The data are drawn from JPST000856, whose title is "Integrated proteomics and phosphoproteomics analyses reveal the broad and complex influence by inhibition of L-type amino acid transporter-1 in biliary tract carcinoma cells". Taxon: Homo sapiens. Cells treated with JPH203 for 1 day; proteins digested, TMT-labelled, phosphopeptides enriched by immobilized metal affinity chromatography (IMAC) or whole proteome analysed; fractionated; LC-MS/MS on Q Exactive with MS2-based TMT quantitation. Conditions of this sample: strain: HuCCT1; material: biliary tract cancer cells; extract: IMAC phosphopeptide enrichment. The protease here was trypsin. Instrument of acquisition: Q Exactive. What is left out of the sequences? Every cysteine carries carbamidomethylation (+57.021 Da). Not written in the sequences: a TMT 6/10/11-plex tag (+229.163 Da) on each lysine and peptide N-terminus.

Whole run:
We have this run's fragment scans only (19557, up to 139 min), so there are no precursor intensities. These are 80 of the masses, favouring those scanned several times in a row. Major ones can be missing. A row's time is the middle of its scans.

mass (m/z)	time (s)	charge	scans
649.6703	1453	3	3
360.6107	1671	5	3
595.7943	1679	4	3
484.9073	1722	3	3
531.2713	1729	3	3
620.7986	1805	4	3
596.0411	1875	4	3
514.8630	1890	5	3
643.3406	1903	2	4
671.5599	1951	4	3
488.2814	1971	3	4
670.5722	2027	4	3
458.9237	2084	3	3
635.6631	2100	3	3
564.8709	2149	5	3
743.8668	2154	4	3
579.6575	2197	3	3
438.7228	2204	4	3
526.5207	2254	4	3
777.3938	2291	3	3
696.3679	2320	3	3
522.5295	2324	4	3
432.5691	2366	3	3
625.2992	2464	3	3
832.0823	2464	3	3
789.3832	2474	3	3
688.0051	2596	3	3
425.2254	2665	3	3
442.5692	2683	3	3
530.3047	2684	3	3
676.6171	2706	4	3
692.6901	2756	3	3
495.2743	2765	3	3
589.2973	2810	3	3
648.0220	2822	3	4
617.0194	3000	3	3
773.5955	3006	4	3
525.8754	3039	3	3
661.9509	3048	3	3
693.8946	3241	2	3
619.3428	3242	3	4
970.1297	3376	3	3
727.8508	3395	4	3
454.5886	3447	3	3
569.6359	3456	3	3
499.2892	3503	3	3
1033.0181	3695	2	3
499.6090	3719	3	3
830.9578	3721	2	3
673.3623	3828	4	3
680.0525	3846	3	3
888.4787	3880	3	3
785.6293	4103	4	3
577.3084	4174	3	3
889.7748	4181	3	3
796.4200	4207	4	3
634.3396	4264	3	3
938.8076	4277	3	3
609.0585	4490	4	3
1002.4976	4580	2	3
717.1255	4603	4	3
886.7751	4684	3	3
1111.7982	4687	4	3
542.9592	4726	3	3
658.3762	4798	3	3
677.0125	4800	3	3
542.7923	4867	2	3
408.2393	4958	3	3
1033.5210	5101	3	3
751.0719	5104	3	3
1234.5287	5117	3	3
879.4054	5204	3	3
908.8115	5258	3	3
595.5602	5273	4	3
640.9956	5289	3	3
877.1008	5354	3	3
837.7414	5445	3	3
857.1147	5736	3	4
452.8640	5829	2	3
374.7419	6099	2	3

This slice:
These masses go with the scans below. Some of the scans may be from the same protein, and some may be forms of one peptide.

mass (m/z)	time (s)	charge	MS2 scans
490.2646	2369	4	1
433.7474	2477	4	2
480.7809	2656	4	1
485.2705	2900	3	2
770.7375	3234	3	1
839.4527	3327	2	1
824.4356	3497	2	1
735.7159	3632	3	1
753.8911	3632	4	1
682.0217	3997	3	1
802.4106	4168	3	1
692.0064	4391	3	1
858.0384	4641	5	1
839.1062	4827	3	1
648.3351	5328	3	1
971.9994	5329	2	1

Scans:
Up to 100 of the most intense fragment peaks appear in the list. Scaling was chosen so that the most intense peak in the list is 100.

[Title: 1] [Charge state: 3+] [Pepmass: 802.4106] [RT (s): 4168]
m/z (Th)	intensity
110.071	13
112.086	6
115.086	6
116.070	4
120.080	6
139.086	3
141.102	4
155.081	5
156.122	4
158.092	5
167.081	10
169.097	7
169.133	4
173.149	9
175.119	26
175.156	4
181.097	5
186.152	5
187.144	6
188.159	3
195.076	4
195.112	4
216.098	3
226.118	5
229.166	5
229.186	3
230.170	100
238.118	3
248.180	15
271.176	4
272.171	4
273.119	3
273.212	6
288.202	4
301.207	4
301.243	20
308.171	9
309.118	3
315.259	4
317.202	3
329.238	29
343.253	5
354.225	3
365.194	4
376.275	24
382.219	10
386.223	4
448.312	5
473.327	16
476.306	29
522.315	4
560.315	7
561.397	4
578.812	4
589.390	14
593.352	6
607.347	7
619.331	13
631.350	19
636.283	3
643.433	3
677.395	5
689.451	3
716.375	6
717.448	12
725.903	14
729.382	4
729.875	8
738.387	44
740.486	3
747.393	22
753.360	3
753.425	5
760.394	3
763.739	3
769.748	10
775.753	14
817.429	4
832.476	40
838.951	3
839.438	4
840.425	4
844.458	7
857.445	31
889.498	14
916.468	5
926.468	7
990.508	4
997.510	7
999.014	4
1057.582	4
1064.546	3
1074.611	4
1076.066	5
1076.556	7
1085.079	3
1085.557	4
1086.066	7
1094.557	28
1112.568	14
Annotated peaks:
175.119: y(1) +R
288.202: y(2) +L
560.315: y(5) +GNT
631.350: y(6) +A
760.394: y(7) +E
857.445: y(8) +P
329.238: b(1) +V
476.306: b(2) +F
589.390: b(3) +L
717.448: b(4) +Q
832.476: b(5) +D
889.498: b(6) +G
1057.582: b(8) +PA
607.347: b(9)(2+) +R
158.092: y(1)-NH3
271.176: y(2)-NH3
839.438: y(8)-H2O
840.425: y(8)-NH3
926.468: y(9)-H3PO4
997.510: y(10)-H3PO4
1094.557: y(11)-H3PO4
738.387: y(15)-H3PO4(2+)
916.468: y(18)-H3PO4(2+)
725.903: b(12)-H3PO4(2+)
838.951: b(14)-H3PO4(2+)
301.243: a(1)
448.312: a(2)
561.397: a(3)
689.451: a(4)
769.748: p-H3PO4(3+)
141.102: internal PA-CO
155.081: internal GP
169.097: internal PA
216.098: internal NT
226.118: internal GPA
273.119: internal GNT
382.219: internal GPAR
112.086: immonium R-NH3
120.080: immonium F
230.170: intact tag
Best hit: VFLQDGPARPAS[Phospho]PEAGNTLR (prob. 0.99)
Source protein: Anaphase-promoting complex subunit 2 (ANAPC2, Q9UJX6)

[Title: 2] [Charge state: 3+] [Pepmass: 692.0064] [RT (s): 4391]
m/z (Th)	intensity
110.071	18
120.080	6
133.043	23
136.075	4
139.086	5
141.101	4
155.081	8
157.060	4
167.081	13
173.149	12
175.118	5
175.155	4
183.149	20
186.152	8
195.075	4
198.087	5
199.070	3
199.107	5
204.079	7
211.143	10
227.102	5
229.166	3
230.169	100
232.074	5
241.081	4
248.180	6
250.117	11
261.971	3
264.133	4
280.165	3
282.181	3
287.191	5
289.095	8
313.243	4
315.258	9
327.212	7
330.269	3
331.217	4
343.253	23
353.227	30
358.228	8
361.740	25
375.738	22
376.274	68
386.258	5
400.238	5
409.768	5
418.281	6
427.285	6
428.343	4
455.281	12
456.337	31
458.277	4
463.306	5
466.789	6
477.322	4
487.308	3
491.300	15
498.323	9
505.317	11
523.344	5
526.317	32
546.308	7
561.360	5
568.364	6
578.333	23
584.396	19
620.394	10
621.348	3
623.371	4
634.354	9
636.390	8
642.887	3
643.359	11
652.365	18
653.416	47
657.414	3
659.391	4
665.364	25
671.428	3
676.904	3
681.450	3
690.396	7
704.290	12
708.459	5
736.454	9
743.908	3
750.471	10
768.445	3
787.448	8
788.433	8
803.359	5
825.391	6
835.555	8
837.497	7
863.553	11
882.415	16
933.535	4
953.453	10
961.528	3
Annotated peaks:
376.274: y(1) +K
491.300: y(2) +D
578.333: y(3) +S
665.364: y(4) +S
825.391: y(5) +C
882.415: y(6) +G
953.453: y(7) +A
343.253: b(1) +L
456.337: b(2) +L
584.396: b(3) +Q
961.528: b(6) +S[Phospho]PL
653.416: b(4)-H3PO4
750.471: b(5)-H3PO4
863.553: b(6)-H3PO4
315.258: a(1)
428.343: a(2)
933.535: a(6)
289.095: internal CAG
133.043: immonium C(cam)
230.169: intact tag
Best hit: LLQS[Phospho]PLCAGCSSDK (prob. 0.99)
Source protein: Anaphase-promoting complex subunit 2 (ANAPC2, Q9UJX6)

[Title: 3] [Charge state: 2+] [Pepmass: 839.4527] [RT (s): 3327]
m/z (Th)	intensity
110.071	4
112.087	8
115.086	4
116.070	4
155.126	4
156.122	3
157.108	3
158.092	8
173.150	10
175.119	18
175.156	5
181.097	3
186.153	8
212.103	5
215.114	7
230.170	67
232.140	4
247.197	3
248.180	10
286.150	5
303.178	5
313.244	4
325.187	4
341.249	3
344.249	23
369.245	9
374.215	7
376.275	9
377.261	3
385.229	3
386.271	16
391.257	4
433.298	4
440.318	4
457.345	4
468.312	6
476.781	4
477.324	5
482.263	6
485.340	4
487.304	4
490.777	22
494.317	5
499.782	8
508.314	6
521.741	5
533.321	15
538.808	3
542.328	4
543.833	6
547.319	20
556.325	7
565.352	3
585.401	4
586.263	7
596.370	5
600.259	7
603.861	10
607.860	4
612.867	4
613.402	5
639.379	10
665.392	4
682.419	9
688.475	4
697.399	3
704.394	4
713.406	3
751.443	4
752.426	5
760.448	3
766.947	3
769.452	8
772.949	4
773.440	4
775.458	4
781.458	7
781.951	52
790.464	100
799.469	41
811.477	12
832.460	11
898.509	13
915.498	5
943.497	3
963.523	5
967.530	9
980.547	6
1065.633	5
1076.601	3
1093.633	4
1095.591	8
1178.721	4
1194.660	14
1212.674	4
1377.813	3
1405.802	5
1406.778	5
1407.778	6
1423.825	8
Annotated peaks:
175.119: y(1) +R
232.140: y(2) +G
303.178: y(3) +A
374.215: y(4) +A
487.304: y(5) +L
811.477: y(8) +PNL
898.509: y(9) +S
386.271: b(1) +R
485.340: b(2) +V
613.402: b(3) +Q
157.108: y(1)-H2O
158.092: y(1)-NH3
215.114: y(2)-NH3
286.150: y(3)-NH3
697.399: y(7)-NH3
967.530: y(10)-H3PO4
1095.591: y(11)-H3PO4
1194.660: y(12)-H3PO4
468.312: b(2)-NH3
596.370: b(3)-NH3
682.419: b(4)-H3PO4
769.452: b(5)-H3PO4
980.547: b(7)-H3PO4
490.777: b(7)-H3PO4(2+)
1093.633: b(8)-H3PO4
547.319: b(8)-H3PO4(2+)
603.861: b(9)-H3PO4(2+)
639.379: b(10)-H3PO4(2+)
1405.802: b(12)-H3PO4
457.345: a(2)
585.401: a(3)
790.464: p-H3PO4(2+)
212.103: internal PN
325.187: internal PNL
112.087: immonium R-NH3
230.170: intact tag
Best hit: RVQS[Phospho]SPNLLAAGR (prob. 0.95)
Source protein: Isoform 9 of Sorbin and SH3 domain-containing protein 2 (SORBS2, O94875-9) (or a close relative)

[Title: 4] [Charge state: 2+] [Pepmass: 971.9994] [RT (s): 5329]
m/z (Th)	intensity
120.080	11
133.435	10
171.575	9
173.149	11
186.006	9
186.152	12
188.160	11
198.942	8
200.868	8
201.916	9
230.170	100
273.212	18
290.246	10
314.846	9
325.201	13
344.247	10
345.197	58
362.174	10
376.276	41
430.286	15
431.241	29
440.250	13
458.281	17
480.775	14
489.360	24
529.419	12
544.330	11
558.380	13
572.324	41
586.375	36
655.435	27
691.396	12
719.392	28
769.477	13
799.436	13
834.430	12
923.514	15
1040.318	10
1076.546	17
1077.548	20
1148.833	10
Annotated peaks:
376.276: y(1) +K
489.360: y(2) +L
345.197: b(1) +D
458.281: b(2) +L
572.324: b(3) +N
719.392: b(4) +F
1076.546: b(7) +LED
558.380: y(3)-H3PO4
655.435: y(4)-H3PO4
769.477: y(5)-H3PO4
430.286: a(2)
544.330: a(3)
691.396: a(4)
120.080: immonium F
230.170: intact tag
1077.548: b(7) 13C
Best hit: DLNFLEDNPS[Phospho]LK (prob. 0.99)
Source protein: Serine/threonine-protein kinase SIK2 (SIK2, Q9H0K1)

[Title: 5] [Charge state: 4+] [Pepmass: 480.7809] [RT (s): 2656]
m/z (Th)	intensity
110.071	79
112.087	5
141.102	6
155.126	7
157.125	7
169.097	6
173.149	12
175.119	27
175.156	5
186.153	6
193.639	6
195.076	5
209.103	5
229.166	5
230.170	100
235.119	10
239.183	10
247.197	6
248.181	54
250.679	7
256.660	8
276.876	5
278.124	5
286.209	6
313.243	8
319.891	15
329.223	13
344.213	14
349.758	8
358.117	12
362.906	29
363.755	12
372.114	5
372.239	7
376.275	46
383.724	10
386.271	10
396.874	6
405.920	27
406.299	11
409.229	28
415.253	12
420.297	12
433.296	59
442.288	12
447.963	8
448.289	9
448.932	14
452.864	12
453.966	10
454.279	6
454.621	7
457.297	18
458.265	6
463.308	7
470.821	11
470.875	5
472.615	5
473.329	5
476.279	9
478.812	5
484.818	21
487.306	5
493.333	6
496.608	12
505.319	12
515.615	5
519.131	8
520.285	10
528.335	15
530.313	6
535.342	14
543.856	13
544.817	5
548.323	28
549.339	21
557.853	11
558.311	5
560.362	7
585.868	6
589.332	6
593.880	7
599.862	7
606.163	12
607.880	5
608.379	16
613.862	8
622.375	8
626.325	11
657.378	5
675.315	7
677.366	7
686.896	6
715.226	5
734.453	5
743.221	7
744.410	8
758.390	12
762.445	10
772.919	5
Annotated peaks:
376.275: y(1) +K
433.296: y(2) +G
548.323: y(3) +D
677.366: y(4) +E
386.271: b(1) +R
193.639: b(1)(2+)
286.209: b(3)(3+) +KL
493.333: b(4)(2+) +E
329.223: b(4)(3+)
557.853: b(5)(2+) +E
372.239: b(5)(3+)
622.375: b(6)(2+) +E
415.253: b(6)(3+)
686.896: b(7)(2+) +E
458.265: b(7)(3+)
744.410: b(8)(2+) +D
496.608: b(8)(3+)
772.919: b(9)(2+) +G
515.615: b(9)(3+)
530.313: y(3)-H2O
363.755: b(2)-NH3(2+)
420.297: b(3)-NH3(2+)
484.818: b(4)-NH3(2+)
549.339: b(5)-NH3(2+)
613.862: b(6)-NH3(2+)
476.279: p-H2O(4+)
112.087: immonium R-NH3
230.170: intact tag
Best hit: RKLEEEEDGK (prob. 0.99)
Source protein: DNA topoisomerase 1 (TOP1, P11387)

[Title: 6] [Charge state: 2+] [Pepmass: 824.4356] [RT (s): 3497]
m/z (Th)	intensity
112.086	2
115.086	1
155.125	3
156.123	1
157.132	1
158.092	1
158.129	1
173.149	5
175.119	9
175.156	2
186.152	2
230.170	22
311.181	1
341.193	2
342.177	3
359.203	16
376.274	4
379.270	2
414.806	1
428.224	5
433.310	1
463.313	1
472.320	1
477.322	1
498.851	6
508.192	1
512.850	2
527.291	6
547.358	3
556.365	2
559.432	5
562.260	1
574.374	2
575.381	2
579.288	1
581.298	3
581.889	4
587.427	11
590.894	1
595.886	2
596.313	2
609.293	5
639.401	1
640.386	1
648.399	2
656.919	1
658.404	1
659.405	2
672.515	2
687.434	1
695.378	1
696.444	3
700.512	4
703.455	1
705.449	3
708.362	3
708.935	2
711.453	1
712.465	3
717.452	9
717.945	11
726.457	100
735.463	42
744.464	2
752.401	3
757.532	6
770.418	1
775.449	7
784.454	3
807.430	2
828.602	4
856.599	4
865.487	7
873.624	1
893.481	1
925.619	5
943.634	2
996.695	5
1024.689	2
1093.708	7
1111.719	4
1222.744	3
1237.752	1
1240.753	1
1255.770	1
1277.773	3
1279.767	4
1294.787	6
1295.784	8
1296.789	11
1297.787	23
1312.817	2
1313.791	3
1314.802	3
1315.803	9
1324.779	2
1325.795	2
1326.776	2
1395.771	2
Annotated peaks:
175.119: y(1) +R
359.203: y(3) +PS
587.427: b(1) +K
700.512: b(2) +L
757.532: b(3) +G
856.599: b(4) +V
158.092: y(1)-NH3
341.193: y(3)-H2O
342.177: y(3)-NH3
428.224: y(4)-H3PO4
508.192: y(4)-H2O
527.291: y(5)-H3PO4
925.619: b(5)-H3PO4
463.313: b(5)-H3PO4(2+)
1024.689: b(6)-H3PO4
512.850: b(6)-H3PO4(2+)
559.432: a(1)
672.515: a(2)
828.602: a(4)
775.449: p-H3PO4(2+)
112.086: immonium R-NH3
230.170: intact tag
Best hit: KLGVS[Phospho]VS[Phospho]PSR (prob. 0.95)
Source protein: Zinc finger CCCH domain-containing protein 18 (ZC3H18, Q86VM9)

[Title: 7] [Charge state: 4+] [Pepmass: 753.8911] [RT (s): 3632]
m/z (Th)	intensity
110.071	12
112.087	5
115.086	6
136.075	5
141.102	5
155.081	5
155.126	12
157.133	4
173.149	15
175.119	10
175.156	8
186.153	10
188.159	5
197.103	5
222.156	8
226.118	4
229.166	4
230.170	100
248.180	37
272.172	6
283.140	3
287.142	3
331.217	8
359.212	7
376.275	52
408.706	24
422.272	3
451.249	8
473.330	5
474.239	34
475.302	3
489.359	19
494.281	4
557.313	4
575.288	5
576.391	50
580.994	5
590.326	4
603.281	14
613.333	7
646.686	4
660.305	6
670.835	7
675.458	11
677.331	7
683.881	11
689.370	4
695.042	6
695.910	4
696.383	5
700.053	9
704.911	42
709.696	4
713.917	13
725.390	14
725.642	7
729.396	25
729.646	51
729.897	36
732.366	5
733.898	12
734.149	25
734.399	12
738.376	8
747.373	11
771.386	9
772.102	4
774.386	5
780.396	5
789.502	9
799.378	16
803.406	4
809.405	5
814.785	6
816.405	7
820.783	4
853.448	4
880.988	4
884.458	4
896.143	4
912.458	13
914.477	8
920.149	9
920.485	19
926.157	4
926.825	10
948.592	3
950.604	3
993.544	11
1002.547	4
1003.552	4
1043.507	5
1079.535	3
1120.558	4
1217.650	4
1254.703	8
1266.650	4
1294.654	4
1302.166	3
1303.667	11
Annotated peaks:
376.275: y(1) +K
489.359: y(2) +L
576.391: y(3) +S
675.458: y(4) +V
789.502: y(5) +N
359.212: b(1) +E
474.239: b(2) +D
603.281: b(3) +E
660.305: b(4) +G
816.405: b(5) +R
408.706: b(5)(2+)
670.835: b(11)(2+)
590.326: b(13)(3+) +KA
1217.650: y(9)-H3PO4
880.988: y(12)-H3PO4(2+)
993.544: y(15)-H3PO4(2+)
799.378: b(5)-NH3
912.458: b(6)-NH3
1120.558: b(17)-H3PO4(2+)
331.217: a(1)
575.288: a(3)
729.396: p-H3PO4(4+)
226.118: internal PGA
283.140: internal PGAG
112.087: immonium R-NH3
230.170: intact tag
729.646: p-H3PO4(4+) 13C
729.897: p-H3PO4(4+) 13C2
Best hit: EDEGRLPGAGEKAS[Phospho]QCNVSLK (prob. 0.99)
Source protein: CTD small phosphatase-like protein (CTDSPL, O15194)

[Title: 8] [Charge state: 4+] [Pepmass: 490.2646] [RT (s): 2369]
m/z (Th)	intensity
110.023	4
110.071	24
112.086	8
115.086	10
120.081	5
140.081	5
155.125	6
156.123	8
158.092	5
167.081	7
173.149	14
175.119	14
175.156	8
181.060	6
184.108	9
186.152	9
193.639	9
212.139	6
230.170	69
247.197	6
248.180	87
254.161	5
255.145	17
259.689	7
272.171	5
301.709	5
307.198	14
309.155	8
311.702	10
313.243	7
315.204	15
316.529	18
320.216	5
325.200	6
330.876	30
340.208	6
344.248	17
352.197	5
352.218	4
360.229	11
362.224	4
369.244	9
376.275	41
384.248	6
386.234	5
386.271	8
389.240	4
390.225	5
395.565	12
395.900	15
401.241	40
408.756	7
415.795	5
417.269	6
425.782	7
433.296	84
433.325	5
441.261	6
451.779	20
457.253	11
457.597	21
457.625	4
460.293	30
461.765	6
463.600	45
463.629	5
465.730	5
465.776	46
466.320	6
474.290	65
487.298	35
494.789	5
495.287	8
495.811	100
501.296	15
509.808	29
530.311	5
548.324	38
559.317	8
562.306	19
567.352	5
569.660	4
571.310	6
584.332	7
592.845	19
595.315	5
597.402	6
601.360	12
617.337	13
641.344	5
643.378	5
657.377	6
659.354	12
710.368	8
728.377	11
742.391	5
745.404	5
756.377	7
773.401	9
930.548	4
Annotated peaks:
376.275: y(1) +K
433.296: y(2) +G
548.324: y(3) +D
386.271: b(1) +R
193.639: b(1)(2+)
320.216: b(3)(2+) +PR
417.269: b(5)(2+) +PP
474.290: b(6)(2+) +N
316.529: b(6)(3+)
509.808: b(7)(2+) +A
340.208: b(7)(3+)
530.311: y(3)-H2O
659.354: y(4)-NH3
745.404: y(5)-H3PO4
457.253: y(7)-H3PO4(2+)
311.702: b(3)-NH3(2+)
360.229: b(4)-NH3(2+)
408.756: b(5)-NH3(2+)
930.548: b(6)-NH3
501.296: b(7)-NH3(2+)
592.845: b(9)-H3PO4(2+)
309.155: internal PPN
562.306: internal PRPPN
112.086: immonium R-NH3
230.170: intact tag
Best hit: RPRPPNAPS[Phospho]QDGK (prob. 0.99)
Source protein: Y-box-binding protein 3 (YBX3, P16989)

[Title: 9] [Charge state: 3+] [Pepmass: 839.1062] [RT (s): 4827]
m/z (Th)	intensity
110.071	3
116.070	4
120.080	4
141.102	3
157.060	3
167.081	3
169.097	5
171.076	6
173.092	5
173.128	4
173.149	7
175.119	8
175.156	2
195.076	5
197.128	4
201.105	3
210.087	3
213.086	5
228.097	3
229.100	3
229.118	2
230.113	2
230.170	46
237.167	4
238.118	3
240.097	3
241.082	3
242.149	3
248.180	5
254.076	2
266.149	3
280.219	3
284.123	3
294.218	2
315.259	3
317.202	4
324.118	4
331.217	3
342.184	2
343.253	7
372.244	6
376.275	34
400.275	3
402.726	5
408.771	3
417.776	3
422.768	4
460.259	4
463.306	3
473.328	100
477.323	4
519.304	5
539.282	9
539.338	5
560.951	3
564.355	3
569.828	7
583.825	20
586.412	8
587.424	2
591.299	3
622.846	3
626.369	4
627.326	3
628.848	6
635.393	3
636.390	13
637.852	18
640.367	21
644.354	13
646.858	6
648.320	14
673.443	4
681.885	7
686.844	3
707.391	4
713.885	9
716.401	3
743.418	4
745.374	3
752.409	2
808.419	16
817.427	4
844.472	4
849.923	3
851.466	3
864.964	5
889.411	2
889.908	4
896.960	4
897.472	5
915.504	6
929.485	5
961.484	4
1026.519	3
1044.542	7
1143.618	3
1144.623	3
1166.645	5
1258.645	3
Annotated peaks:
175.119: y(1) +R
644.354: y(5)
743.418: y(6) +V
844.472: y(7) +T
915.504: y(8) +A
1044.542: y(9) +E
1143.618: y(10) +V
1258.645: y(11) +D
587.424: b(1) +K
294.218: b(1)(2+)
686.844: b(8)(2+)
627.326: y(5)-NH3
372.244: b(3)-H3PO4(2+)
422.768: b(4)-H3PO4(2+)
637.852: b(8)-H3PO4(2+)
230.170: intact tag
1144.623: y(10) 13C
Best hit: KSS[Phospho]TVSEDVEATVPMLQR (prob. 0.60); KS[Phospho]STVSEDVEATVPMLQR (prob. 0.25); none of these (prob. 0.15)
Source protein: Volume-regulated anion channel subunit LRRC8A (LRRC8A, Q8IWT6)

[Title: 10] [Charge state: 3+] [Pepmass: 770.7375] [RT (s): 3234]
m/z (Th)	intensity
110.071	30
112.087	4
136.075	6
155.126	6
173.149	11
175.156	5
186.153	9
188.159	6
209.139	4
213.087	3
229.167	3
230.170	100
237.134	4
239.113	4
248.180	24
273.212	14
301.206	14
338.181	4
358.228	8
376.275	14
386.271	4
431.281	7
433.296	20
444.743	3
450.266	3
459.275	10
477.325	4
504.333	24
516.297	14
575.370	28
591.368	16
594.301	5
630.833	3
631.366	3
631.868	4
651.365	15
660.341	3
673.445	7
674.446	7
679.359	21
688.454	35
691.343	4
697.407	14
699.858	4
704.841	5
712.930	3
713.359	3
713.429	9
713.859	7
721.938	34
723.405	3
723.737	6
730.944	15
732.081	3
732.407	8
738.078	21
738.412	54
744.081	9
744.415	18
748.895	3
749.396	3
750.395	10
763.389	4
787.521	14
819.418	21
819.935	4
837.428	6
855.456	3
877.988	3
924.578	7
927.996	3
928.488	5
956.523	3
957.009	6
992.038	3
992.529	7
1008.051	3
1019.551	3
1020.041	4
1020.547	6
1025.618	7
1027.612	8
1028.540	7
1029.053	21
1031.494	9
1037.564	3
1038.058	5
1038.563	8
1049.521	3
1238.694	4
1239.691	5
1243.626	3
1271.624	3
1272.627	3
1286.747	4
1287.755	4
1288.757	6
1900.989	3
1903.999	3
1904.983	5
Annotated peaks:
376.275: y(1) +K
433.296: y(2) +G
504.333: y(3) +A
575.370: y(4) +A
688.454: y(5) +L
787.521: y(6) +V
924.578: y(7) +H
1025.618: y(8) +T
591.368: y(9)(2+) +R
697.407: y(11)(2+) +PD
301.206: b(1) +A
358.228: b(2) +G
459.275: b(3) +T
516.297: b(4) +G
679.359: b(5) +Y
750.395: b(6) +A
927.996: y(16)-H3PO4(2+)
819.418: b(7)-H3PO4
1031.494: b(9)-H3PO4
594.301: b(10)-H3PO4(2+)
713.359: b(12)-H3PO4(2+)
273.212: a(1)
431.281: a(3)
651.365: a(5)
738.078: p-H3PO4(3+)
338.181: internal THV
110.071: immonium H
112.087: immonium R-NH3
136.075: immonium Y
230.170: intact tag
738.412: p-H3PO4(3+) 13C
Best hit: AGTGYAS[Phospho]PDRTHVLAAGK (prob. 0.99)
Source protein: WD repeat-containing protein 62 (WDR62, O43379)

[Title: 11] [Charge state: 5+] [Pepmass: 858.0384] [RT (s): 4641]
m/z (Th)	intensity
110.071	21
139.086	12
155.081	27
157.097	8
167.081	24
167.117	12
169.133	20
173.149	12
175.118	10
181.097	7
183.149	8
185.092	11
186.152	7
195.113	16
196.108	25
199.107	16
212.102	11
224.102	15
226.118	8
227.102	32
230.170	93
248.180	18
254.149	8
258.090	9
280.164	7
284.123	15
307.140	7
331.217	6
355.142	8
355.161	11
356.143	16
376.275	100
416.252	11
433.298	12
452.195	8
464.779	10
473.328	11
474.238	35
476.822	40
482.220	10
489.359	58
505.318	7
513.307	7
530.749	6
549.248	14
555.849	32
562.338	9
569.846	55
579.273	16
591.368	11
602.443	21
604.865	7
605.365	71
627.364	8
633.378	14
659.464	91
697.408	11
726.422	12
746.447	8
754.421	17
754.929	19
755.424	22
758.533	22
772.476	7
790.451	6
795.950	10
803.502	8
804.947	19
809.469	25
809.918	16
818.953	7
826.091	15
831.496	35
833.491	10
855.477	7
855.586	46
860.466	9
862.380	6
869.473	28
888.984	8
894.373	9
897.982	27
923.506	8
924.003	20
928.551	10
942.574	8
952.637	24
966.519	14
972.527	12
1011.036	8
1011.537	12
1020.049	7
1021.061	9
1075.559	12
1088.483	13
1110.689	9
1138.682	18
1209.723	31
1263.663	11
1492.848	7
Annotated peaks:
376.275: y(1) +K
489.359: y(2) +I
602.443: y(3) +L
659.464: y(4) +G
758.533: y(5) +V
855.586: y(6) +P
952.637: y(7) +P
476.822: y(7)(2+)
474.238: b(2) +ED
831.496: b(3) +K
416.252: b(3)(2+)
928.551: b(4) +P
464.779: b(4)(2+)
513.307: b(5)(2+) +P
1138.682: b(6) +L
569.846: b(6)(2+)
1209.723: b(7) +A
605.365: b(7)(2+)
697.408: b(9)(2+) +PS
754.421: b(11)(2+) +GG
804.947: b(12)(2+) +T
869.473: b(13)(2+) +E
897.982: b(14)(2+) +G
1011.036: b(16)(2+) +PE
923.506: y(16)-H3PO4(2+)
795.950: b(12)-H2O(2+)
860.466: b(13)-H2O(2+)
888.984: b(14)-H2O(2+)
331.217: a(1)
803.502: a(3)
1110.689: a(6)
155.081: internal GP
157.097: internal VG
167.081: internal PS-H2O
167.117: internal PP-CO
185.092: internal PS
195.113: internal PP
199.107: internal PE-CO
226.118: internal QP
227.102: internal PE
254.149: internal PVG
258.090: internal PC
284.123: internal EGP
355.142: internal PPC
355.161: internal PEQ
452.195: internal PPPC
549.248: internal PPPPC
230.170: intact tag
754.929: b(11)(2+) 13C
1011.537: b(16)(2+) 13C
Best hit: EDKPPLAPSGGTEGPEQPPPPCPSQTGS[Phospho]PPVGLIK (prob. 0.60); EDKPPLAPSGGTEGPEQPPPPCPSQT[Phospho]GSPPVGLIK (prob. 0.25); EDKPPLAPSGGTEGPEQPPPPCPS[Phospho]QTGSPPVGLIK (prob. 0.15)
Source protein: Ataxin-2-like protein (ATXN2L, Q8WWM7)

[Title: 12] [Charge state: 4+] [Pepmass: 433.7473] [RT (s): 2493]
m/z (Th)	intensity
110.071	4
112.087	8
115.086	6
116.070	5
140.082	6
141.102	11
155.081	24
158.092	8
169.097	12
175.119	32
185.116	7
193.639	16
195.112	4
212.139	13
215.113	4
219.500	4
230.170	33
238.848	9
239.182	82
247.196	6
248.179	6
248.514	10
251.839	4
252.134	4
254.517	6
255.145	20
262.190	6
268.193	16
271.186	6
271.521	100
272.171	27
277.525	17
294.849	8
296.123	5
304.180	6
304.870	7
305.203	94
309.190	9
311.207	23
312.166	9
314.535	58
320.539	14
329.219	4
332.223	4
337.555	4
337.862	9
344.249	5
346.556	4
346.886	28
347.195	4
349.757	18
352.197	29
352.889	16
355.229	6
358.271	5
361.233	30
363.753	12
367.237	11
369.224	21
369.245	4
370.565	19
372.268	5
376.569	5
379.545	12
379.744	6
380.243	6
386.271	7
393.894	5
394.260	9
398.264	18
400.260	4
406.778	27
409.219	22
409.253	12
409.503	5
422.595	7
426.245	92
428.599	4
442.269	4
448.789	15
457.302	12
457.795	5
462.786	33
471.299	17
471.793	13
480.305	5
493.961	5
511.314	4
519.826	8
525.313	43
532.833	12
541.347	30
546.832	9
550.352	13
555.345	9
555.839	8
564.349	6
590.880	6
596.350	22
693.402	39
Annotated peaks:
175.119: y(1) +R
272.171: y(2) +P
369.224: y(3) +P
185.116: y(3)(2+)
426.245: y(4) +G
525.313: y(5) +V
596.350: y(6) +A
693.402: y(7) +P
386.271: b(1) +R
193.639: b(1)(2+)
372.268: b(2)(2+) +K
248.514: b(2)(3+)
304.180: b(3)(3+) +S[Phospho]
347.195: b(4)(3+) +E
379.545: b(5)(3+) +P
158.092: y(1)-NH3
255.145: y(2)-NH3
352.197: y(3)-NH3
409.219: y(4)-NH3
363.753: b(2)-NH3(2+)
406.778: b(3)-H3PO4(2+)
471.299: b(4)-H3PO4(2+)
519.826: b(5)-H3PO4(2+)
555.345: b(6)-H3PO4(2+)
409.253: p-H3PO4(4+)
252.134: internal GPP
112.087: immonium R-NH3
230.170: intact tag
409.503: p-H3PO4(4+) 13C
Best hit: RKS[Phospho]EPAVGPPR (prob. 0.99)
Source protein: Isoform 9 of Sorbin and SH3 domain-containing protein 2 (SORBS2, O94875-9) (or a close relative)

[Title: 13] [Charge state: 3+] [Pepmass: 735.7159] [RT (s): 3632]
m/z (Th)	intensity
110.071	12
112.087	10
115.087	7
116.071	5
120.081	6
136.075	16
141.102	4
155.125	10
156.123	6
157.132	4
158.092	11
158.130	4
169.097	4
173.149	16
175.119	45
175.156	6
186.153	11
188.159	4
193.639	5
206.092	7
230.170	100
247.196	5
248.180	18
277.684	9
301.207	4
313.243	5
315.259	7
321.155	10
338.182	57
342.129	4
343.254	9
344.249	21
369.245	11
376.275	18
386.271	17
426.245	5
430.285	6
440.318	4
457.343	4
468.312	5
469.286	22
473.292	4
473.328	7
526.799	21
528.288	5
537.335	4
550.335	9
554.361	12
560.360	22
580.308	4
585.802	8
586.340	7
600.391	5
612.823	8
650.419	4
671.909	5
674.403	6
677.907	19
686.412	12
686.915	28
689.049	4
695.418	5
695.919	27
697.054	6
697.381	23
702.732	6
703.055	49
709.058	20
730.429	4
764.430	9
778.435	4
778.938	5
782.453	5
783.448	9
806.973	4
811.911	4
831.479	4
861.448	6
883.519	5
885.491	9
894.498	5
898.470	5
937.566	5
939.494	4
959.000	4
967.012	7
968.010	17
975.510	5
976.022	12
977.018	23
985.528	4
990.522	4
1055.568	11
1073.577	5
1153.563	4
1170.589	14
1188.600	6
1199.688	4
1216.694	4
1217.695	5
Annotated peaks:
175.119: y(1) +R
338.182: y(2) +Y
580.308: y(4) +IE
937.566: y(5) +K
469.286: y(5)(2+)
526.799: y(6)(2+) +D
612.823: y(8)(2+) +GD
386.271: b(1) +R
193.639: b(1)(2+)
158.092: y(1)-NH3
321.155: y(2)-NH3
811.911: y(12)-H3PO4(2+)
468.312: b(2)-NH3
554.361: b(3)-H3PO4
277.684: b(3)-H3PO4(2+)
883.519: b(6)-H3PO4
1055.568: b(8)-H3PO4
528.288: b(8)-H3PO4(2+)
1170.589: b(9)-H3PO4
585.802: b(9)-H3PO4(2+)
764.430: b(10)-H3PO4(2+)
861.448: b(11)-NH3(2+)
885.491: b(12)-H3PO4(2+)
457.343: a(2)
703.055: p-H3PO4(3+)
600.391: internal KIE
112.087: immonium R-NH3
136.075: immonium Y
230.170: intact tag
Best hit: RVS[Phospho]ISEGDDKIEYR (prob. 0.95)
Source protein: rRNA 2'-O-methyltransferase fibrillarin (FBL, P22087)

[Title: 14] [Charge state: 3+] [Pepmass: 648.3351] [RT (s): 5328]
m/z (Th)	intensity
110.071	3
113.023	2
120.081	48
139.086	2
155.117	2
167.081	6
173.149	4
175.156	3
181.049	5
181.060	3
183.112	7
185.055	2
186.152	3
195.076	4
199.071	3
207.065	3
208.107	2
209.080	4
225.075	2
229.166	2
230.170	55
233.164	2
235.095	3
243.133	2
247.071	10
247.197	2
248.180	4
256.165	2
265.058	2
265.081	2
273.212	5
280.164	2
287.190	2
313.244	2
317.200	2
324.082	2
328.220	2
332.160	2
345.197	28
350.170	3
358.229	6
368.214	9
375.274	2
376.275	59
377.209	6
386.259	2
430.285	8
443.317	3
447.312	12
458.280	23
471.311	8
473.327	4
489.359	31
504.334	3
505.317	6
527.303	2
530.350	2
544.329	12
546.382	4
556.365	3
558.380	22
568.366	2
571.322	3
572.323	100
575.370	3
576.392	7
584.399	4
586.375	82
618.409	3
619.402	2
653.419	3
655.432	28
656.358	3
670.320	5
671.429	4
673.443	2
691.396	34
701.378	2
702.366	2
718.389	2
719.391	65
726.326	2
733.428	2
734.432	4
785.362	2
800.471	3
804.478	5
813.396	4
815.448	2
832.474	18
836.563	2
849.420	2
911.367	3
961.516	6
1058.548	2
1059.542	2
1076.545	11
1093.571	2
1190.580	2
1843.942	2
The same neutral mass as scan 4, in a different charge state and at about the same time. Shared peaks include scan 4's b(1), b(2), b(3), b(4), b(7), y(1) and y(2).
Annotated peaks:
376.275: y(1) +K
489.359: y(2) +L
656.358: y(3) +S[Phospho]
377.209: y(4)(2+) +P
345.197: b(1) +D
458.280: b(2) +L
572.323: b(3) +N
719.391: b(4) +F
832.474: b(5) +L
961.516: b(6) +E
1076.545: b(7) +D
1190.580: b(8) +N
558.380: y(3)-H3PO4
655.432: y(4)-H3PO4
328.220: y(4)-H3PO4(2+)
701.378: b(4)-H2O
702.366: b(4)-NH3
815.448: b(5)-NH3
317.200: a(1)
430.285: a(2)
544.329: a(3)
691.396: a(4)
804.478: a(5)
243.133: internal LE
265.058: internal PS[Phospho]
120.081: immonium F
230.170: intact tag
Best hit: DLNFLEDNPS[Phospho]LK (prob. 0.99)
Source protein: Serine/threonine-protein kinase SIK2 (SIK2, Q9H0K1)

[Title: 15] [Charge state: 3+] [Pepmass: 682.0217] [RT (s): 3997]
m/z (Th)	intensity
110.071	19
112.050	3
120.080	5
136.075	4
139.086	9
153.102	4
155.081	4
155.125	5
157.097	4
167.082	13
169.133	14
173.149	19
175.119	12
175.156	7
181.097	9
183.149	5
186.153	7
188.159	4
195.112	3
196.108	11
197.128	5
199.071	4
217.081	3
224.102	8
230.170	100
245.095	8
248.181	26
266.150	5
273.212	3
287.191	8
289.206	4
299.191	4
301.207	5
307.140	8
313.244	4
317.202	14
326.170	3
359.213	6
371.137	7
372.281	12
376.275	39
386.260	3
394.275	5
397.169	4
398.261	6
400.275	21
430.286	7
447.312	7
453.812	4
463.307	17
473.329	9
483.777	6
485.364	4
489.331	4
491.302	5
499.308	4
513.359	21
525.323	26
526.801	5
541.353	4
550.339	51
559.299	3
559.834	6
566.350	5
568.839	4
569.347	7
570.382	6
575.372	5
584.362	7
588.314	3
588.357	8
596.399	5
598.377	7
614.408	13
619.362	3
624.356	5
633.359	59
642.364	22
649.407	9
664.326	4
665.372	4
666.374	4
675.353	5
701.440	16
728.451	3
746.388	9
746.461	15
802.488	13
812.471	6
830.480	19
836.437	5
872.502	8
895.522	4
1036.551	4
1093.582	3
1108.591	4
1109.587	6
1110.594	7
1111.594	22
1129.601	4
Annotated peaks:
376.275: y(1) +K
463.307: y(2) +S
550.339: y(3) +S
649.407: y(4) +V
746.461: y(5) +P
287.191: b(1) +G
400.275: b(2) +L
513.359: b(3) +L
614.408: b(4) +T
701.440: b(5) +S
830.480: b(6) +E
728.451: y(5)-H2O
872.502: y(7)-H3PO4
596.399: b(4)-H2O
812.471: b(6)-H2O
372.281: a(2)
485.364: a(3)
802.488: a(6)
230.170: intact tag
Best hit: GLLTSEPM[Oxidation]GS[Phospho]PVSSK (prob. 0.99)
Source protein: Ataxin-2-like protein (ATXN2L, Q8WWM7)

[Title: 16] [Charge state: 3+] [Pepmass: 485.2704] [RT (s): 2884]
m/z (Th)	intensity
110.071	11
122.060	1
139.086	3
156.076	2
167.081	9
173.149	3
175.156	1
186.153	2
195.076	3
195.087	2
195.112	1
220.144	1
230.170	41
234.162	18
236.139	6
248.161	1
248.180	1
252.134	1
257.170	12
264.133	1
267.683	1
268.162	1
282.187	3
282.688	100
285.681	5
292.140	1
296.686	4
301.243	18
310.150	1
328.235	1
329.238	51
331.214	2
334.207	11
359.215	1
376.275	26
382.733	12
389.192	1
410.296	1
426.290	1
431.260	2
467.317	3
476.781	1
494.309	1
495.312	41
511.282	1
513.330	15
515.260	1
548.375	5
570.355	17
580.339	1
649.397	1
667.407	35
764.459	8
Annotated peaks:
376.275: y(1) +K
513.330: y(2) +H
257.170: y(2)(2+)
570.355: y(3) +G
285.681: y(3)(2+)
667.407: y(4) +P
334.207: y(4)(2+)
764.459: y(5) +P
382.733: y(5)(2+)
431.260: y(6)(2+) +P
329.238: b(1) +V
426.290: b(2) +P
649.397: y(4)-H2O
495.312: b(3)-H3PO4
301.243: a(1)
195.087: internal GH
195.112: internal PP
252.134: internal PPG
292.140: internal PGH
389.192: internal PPGH
110.071: immonium H
230.170: intact tag
Best hit: VPS[Phospho]PPPGHK (prob. 0.99)
Source protein: DNA topoisomerase 1 (TOP1, P11387)

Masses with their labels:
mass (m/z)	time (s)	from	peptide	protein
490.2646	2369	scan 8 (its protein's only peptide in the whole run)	RPRPPNAPS[Phospho]QDGK	YBX3 (rests on one peptide)
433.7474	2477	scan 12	RKS[Phospho]EPAVGPPR	SORBS2 (or a close relative)
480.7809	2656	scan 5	RKLEEEEDGK	TOP1
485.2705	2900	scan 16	VPS[Phospho]PPPGHK	TOP1
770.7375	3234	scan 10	AGTGYAS[Phospho]PDRTHVLAAGK	WDR62
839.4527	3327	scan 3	RVQS[Phospho]SPNLLAAGR	SORBS2 (or a close relative)
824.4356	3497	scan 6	KLGVS[Phospho]VS[Phospho]PSR	ZC3H18
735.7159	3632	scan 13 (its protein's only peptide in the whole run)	RVS[Phospho]ISEGDDKIEYR	FBL (rests on one peptide)
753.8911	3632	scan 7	EDEGRLPGAGEKAS[Phospho]QCNVSLK	CTDSPL
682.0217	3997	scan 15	GLLTSEPM[Oxidation]GS[Phospho]PVSSK	ATXN2L
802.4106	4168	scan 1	VFLQDGPARPAS[Phospho]PEAGNTLR	ANAPC2
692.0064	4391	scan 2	LLQS[Phospho]PLCAGCSSDK	ANAPC2
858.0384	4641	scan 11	EDKPPLAPSGGTEGPEQPPPPCPSQTGS[Phospho]PPVGLIK (site uncertain)	ATXN2L
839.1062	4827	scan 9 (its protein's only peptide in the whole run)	KSS[Phospho]TVSEDVEATVPMLQR (site uncertain)	LRRC8A (rests on one peptide)
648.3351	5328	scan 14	DLNFLEDNPS[Phospho]LK	SIK2
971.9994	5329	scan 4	DLNFLEDNPS[Phospho]LK	SIK2

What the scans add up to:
- Scans 1 and 2: 2 peptides of Anaphase-promoting complex subunit 2 (ANAPC2, Q9UJX6). These scans cover residues 215-228 and 303-322 of its 822 residues.
- Scans 3 and 12: 2 peptides of Isoform 9 of Sorbin and SH3 domain-containing protein 2 (SORBS2, O94875-9). These scans cover residues 10-22 and 328-338 of its 644 residues. Each could also come from a close relative.
- Scans 5 and 16: 2 peptides of DNA topoisomerase 1 (TOP1, P11387). These scans cover residues 163-172 and 392-400 of its 765 residues.
- Scans 11 and 15: 2 peptides of Ataxin-2-like protein (ATXN2L, Q8WWM7). These scans cover residues 585-599 and 607-641 of its 1075 residues.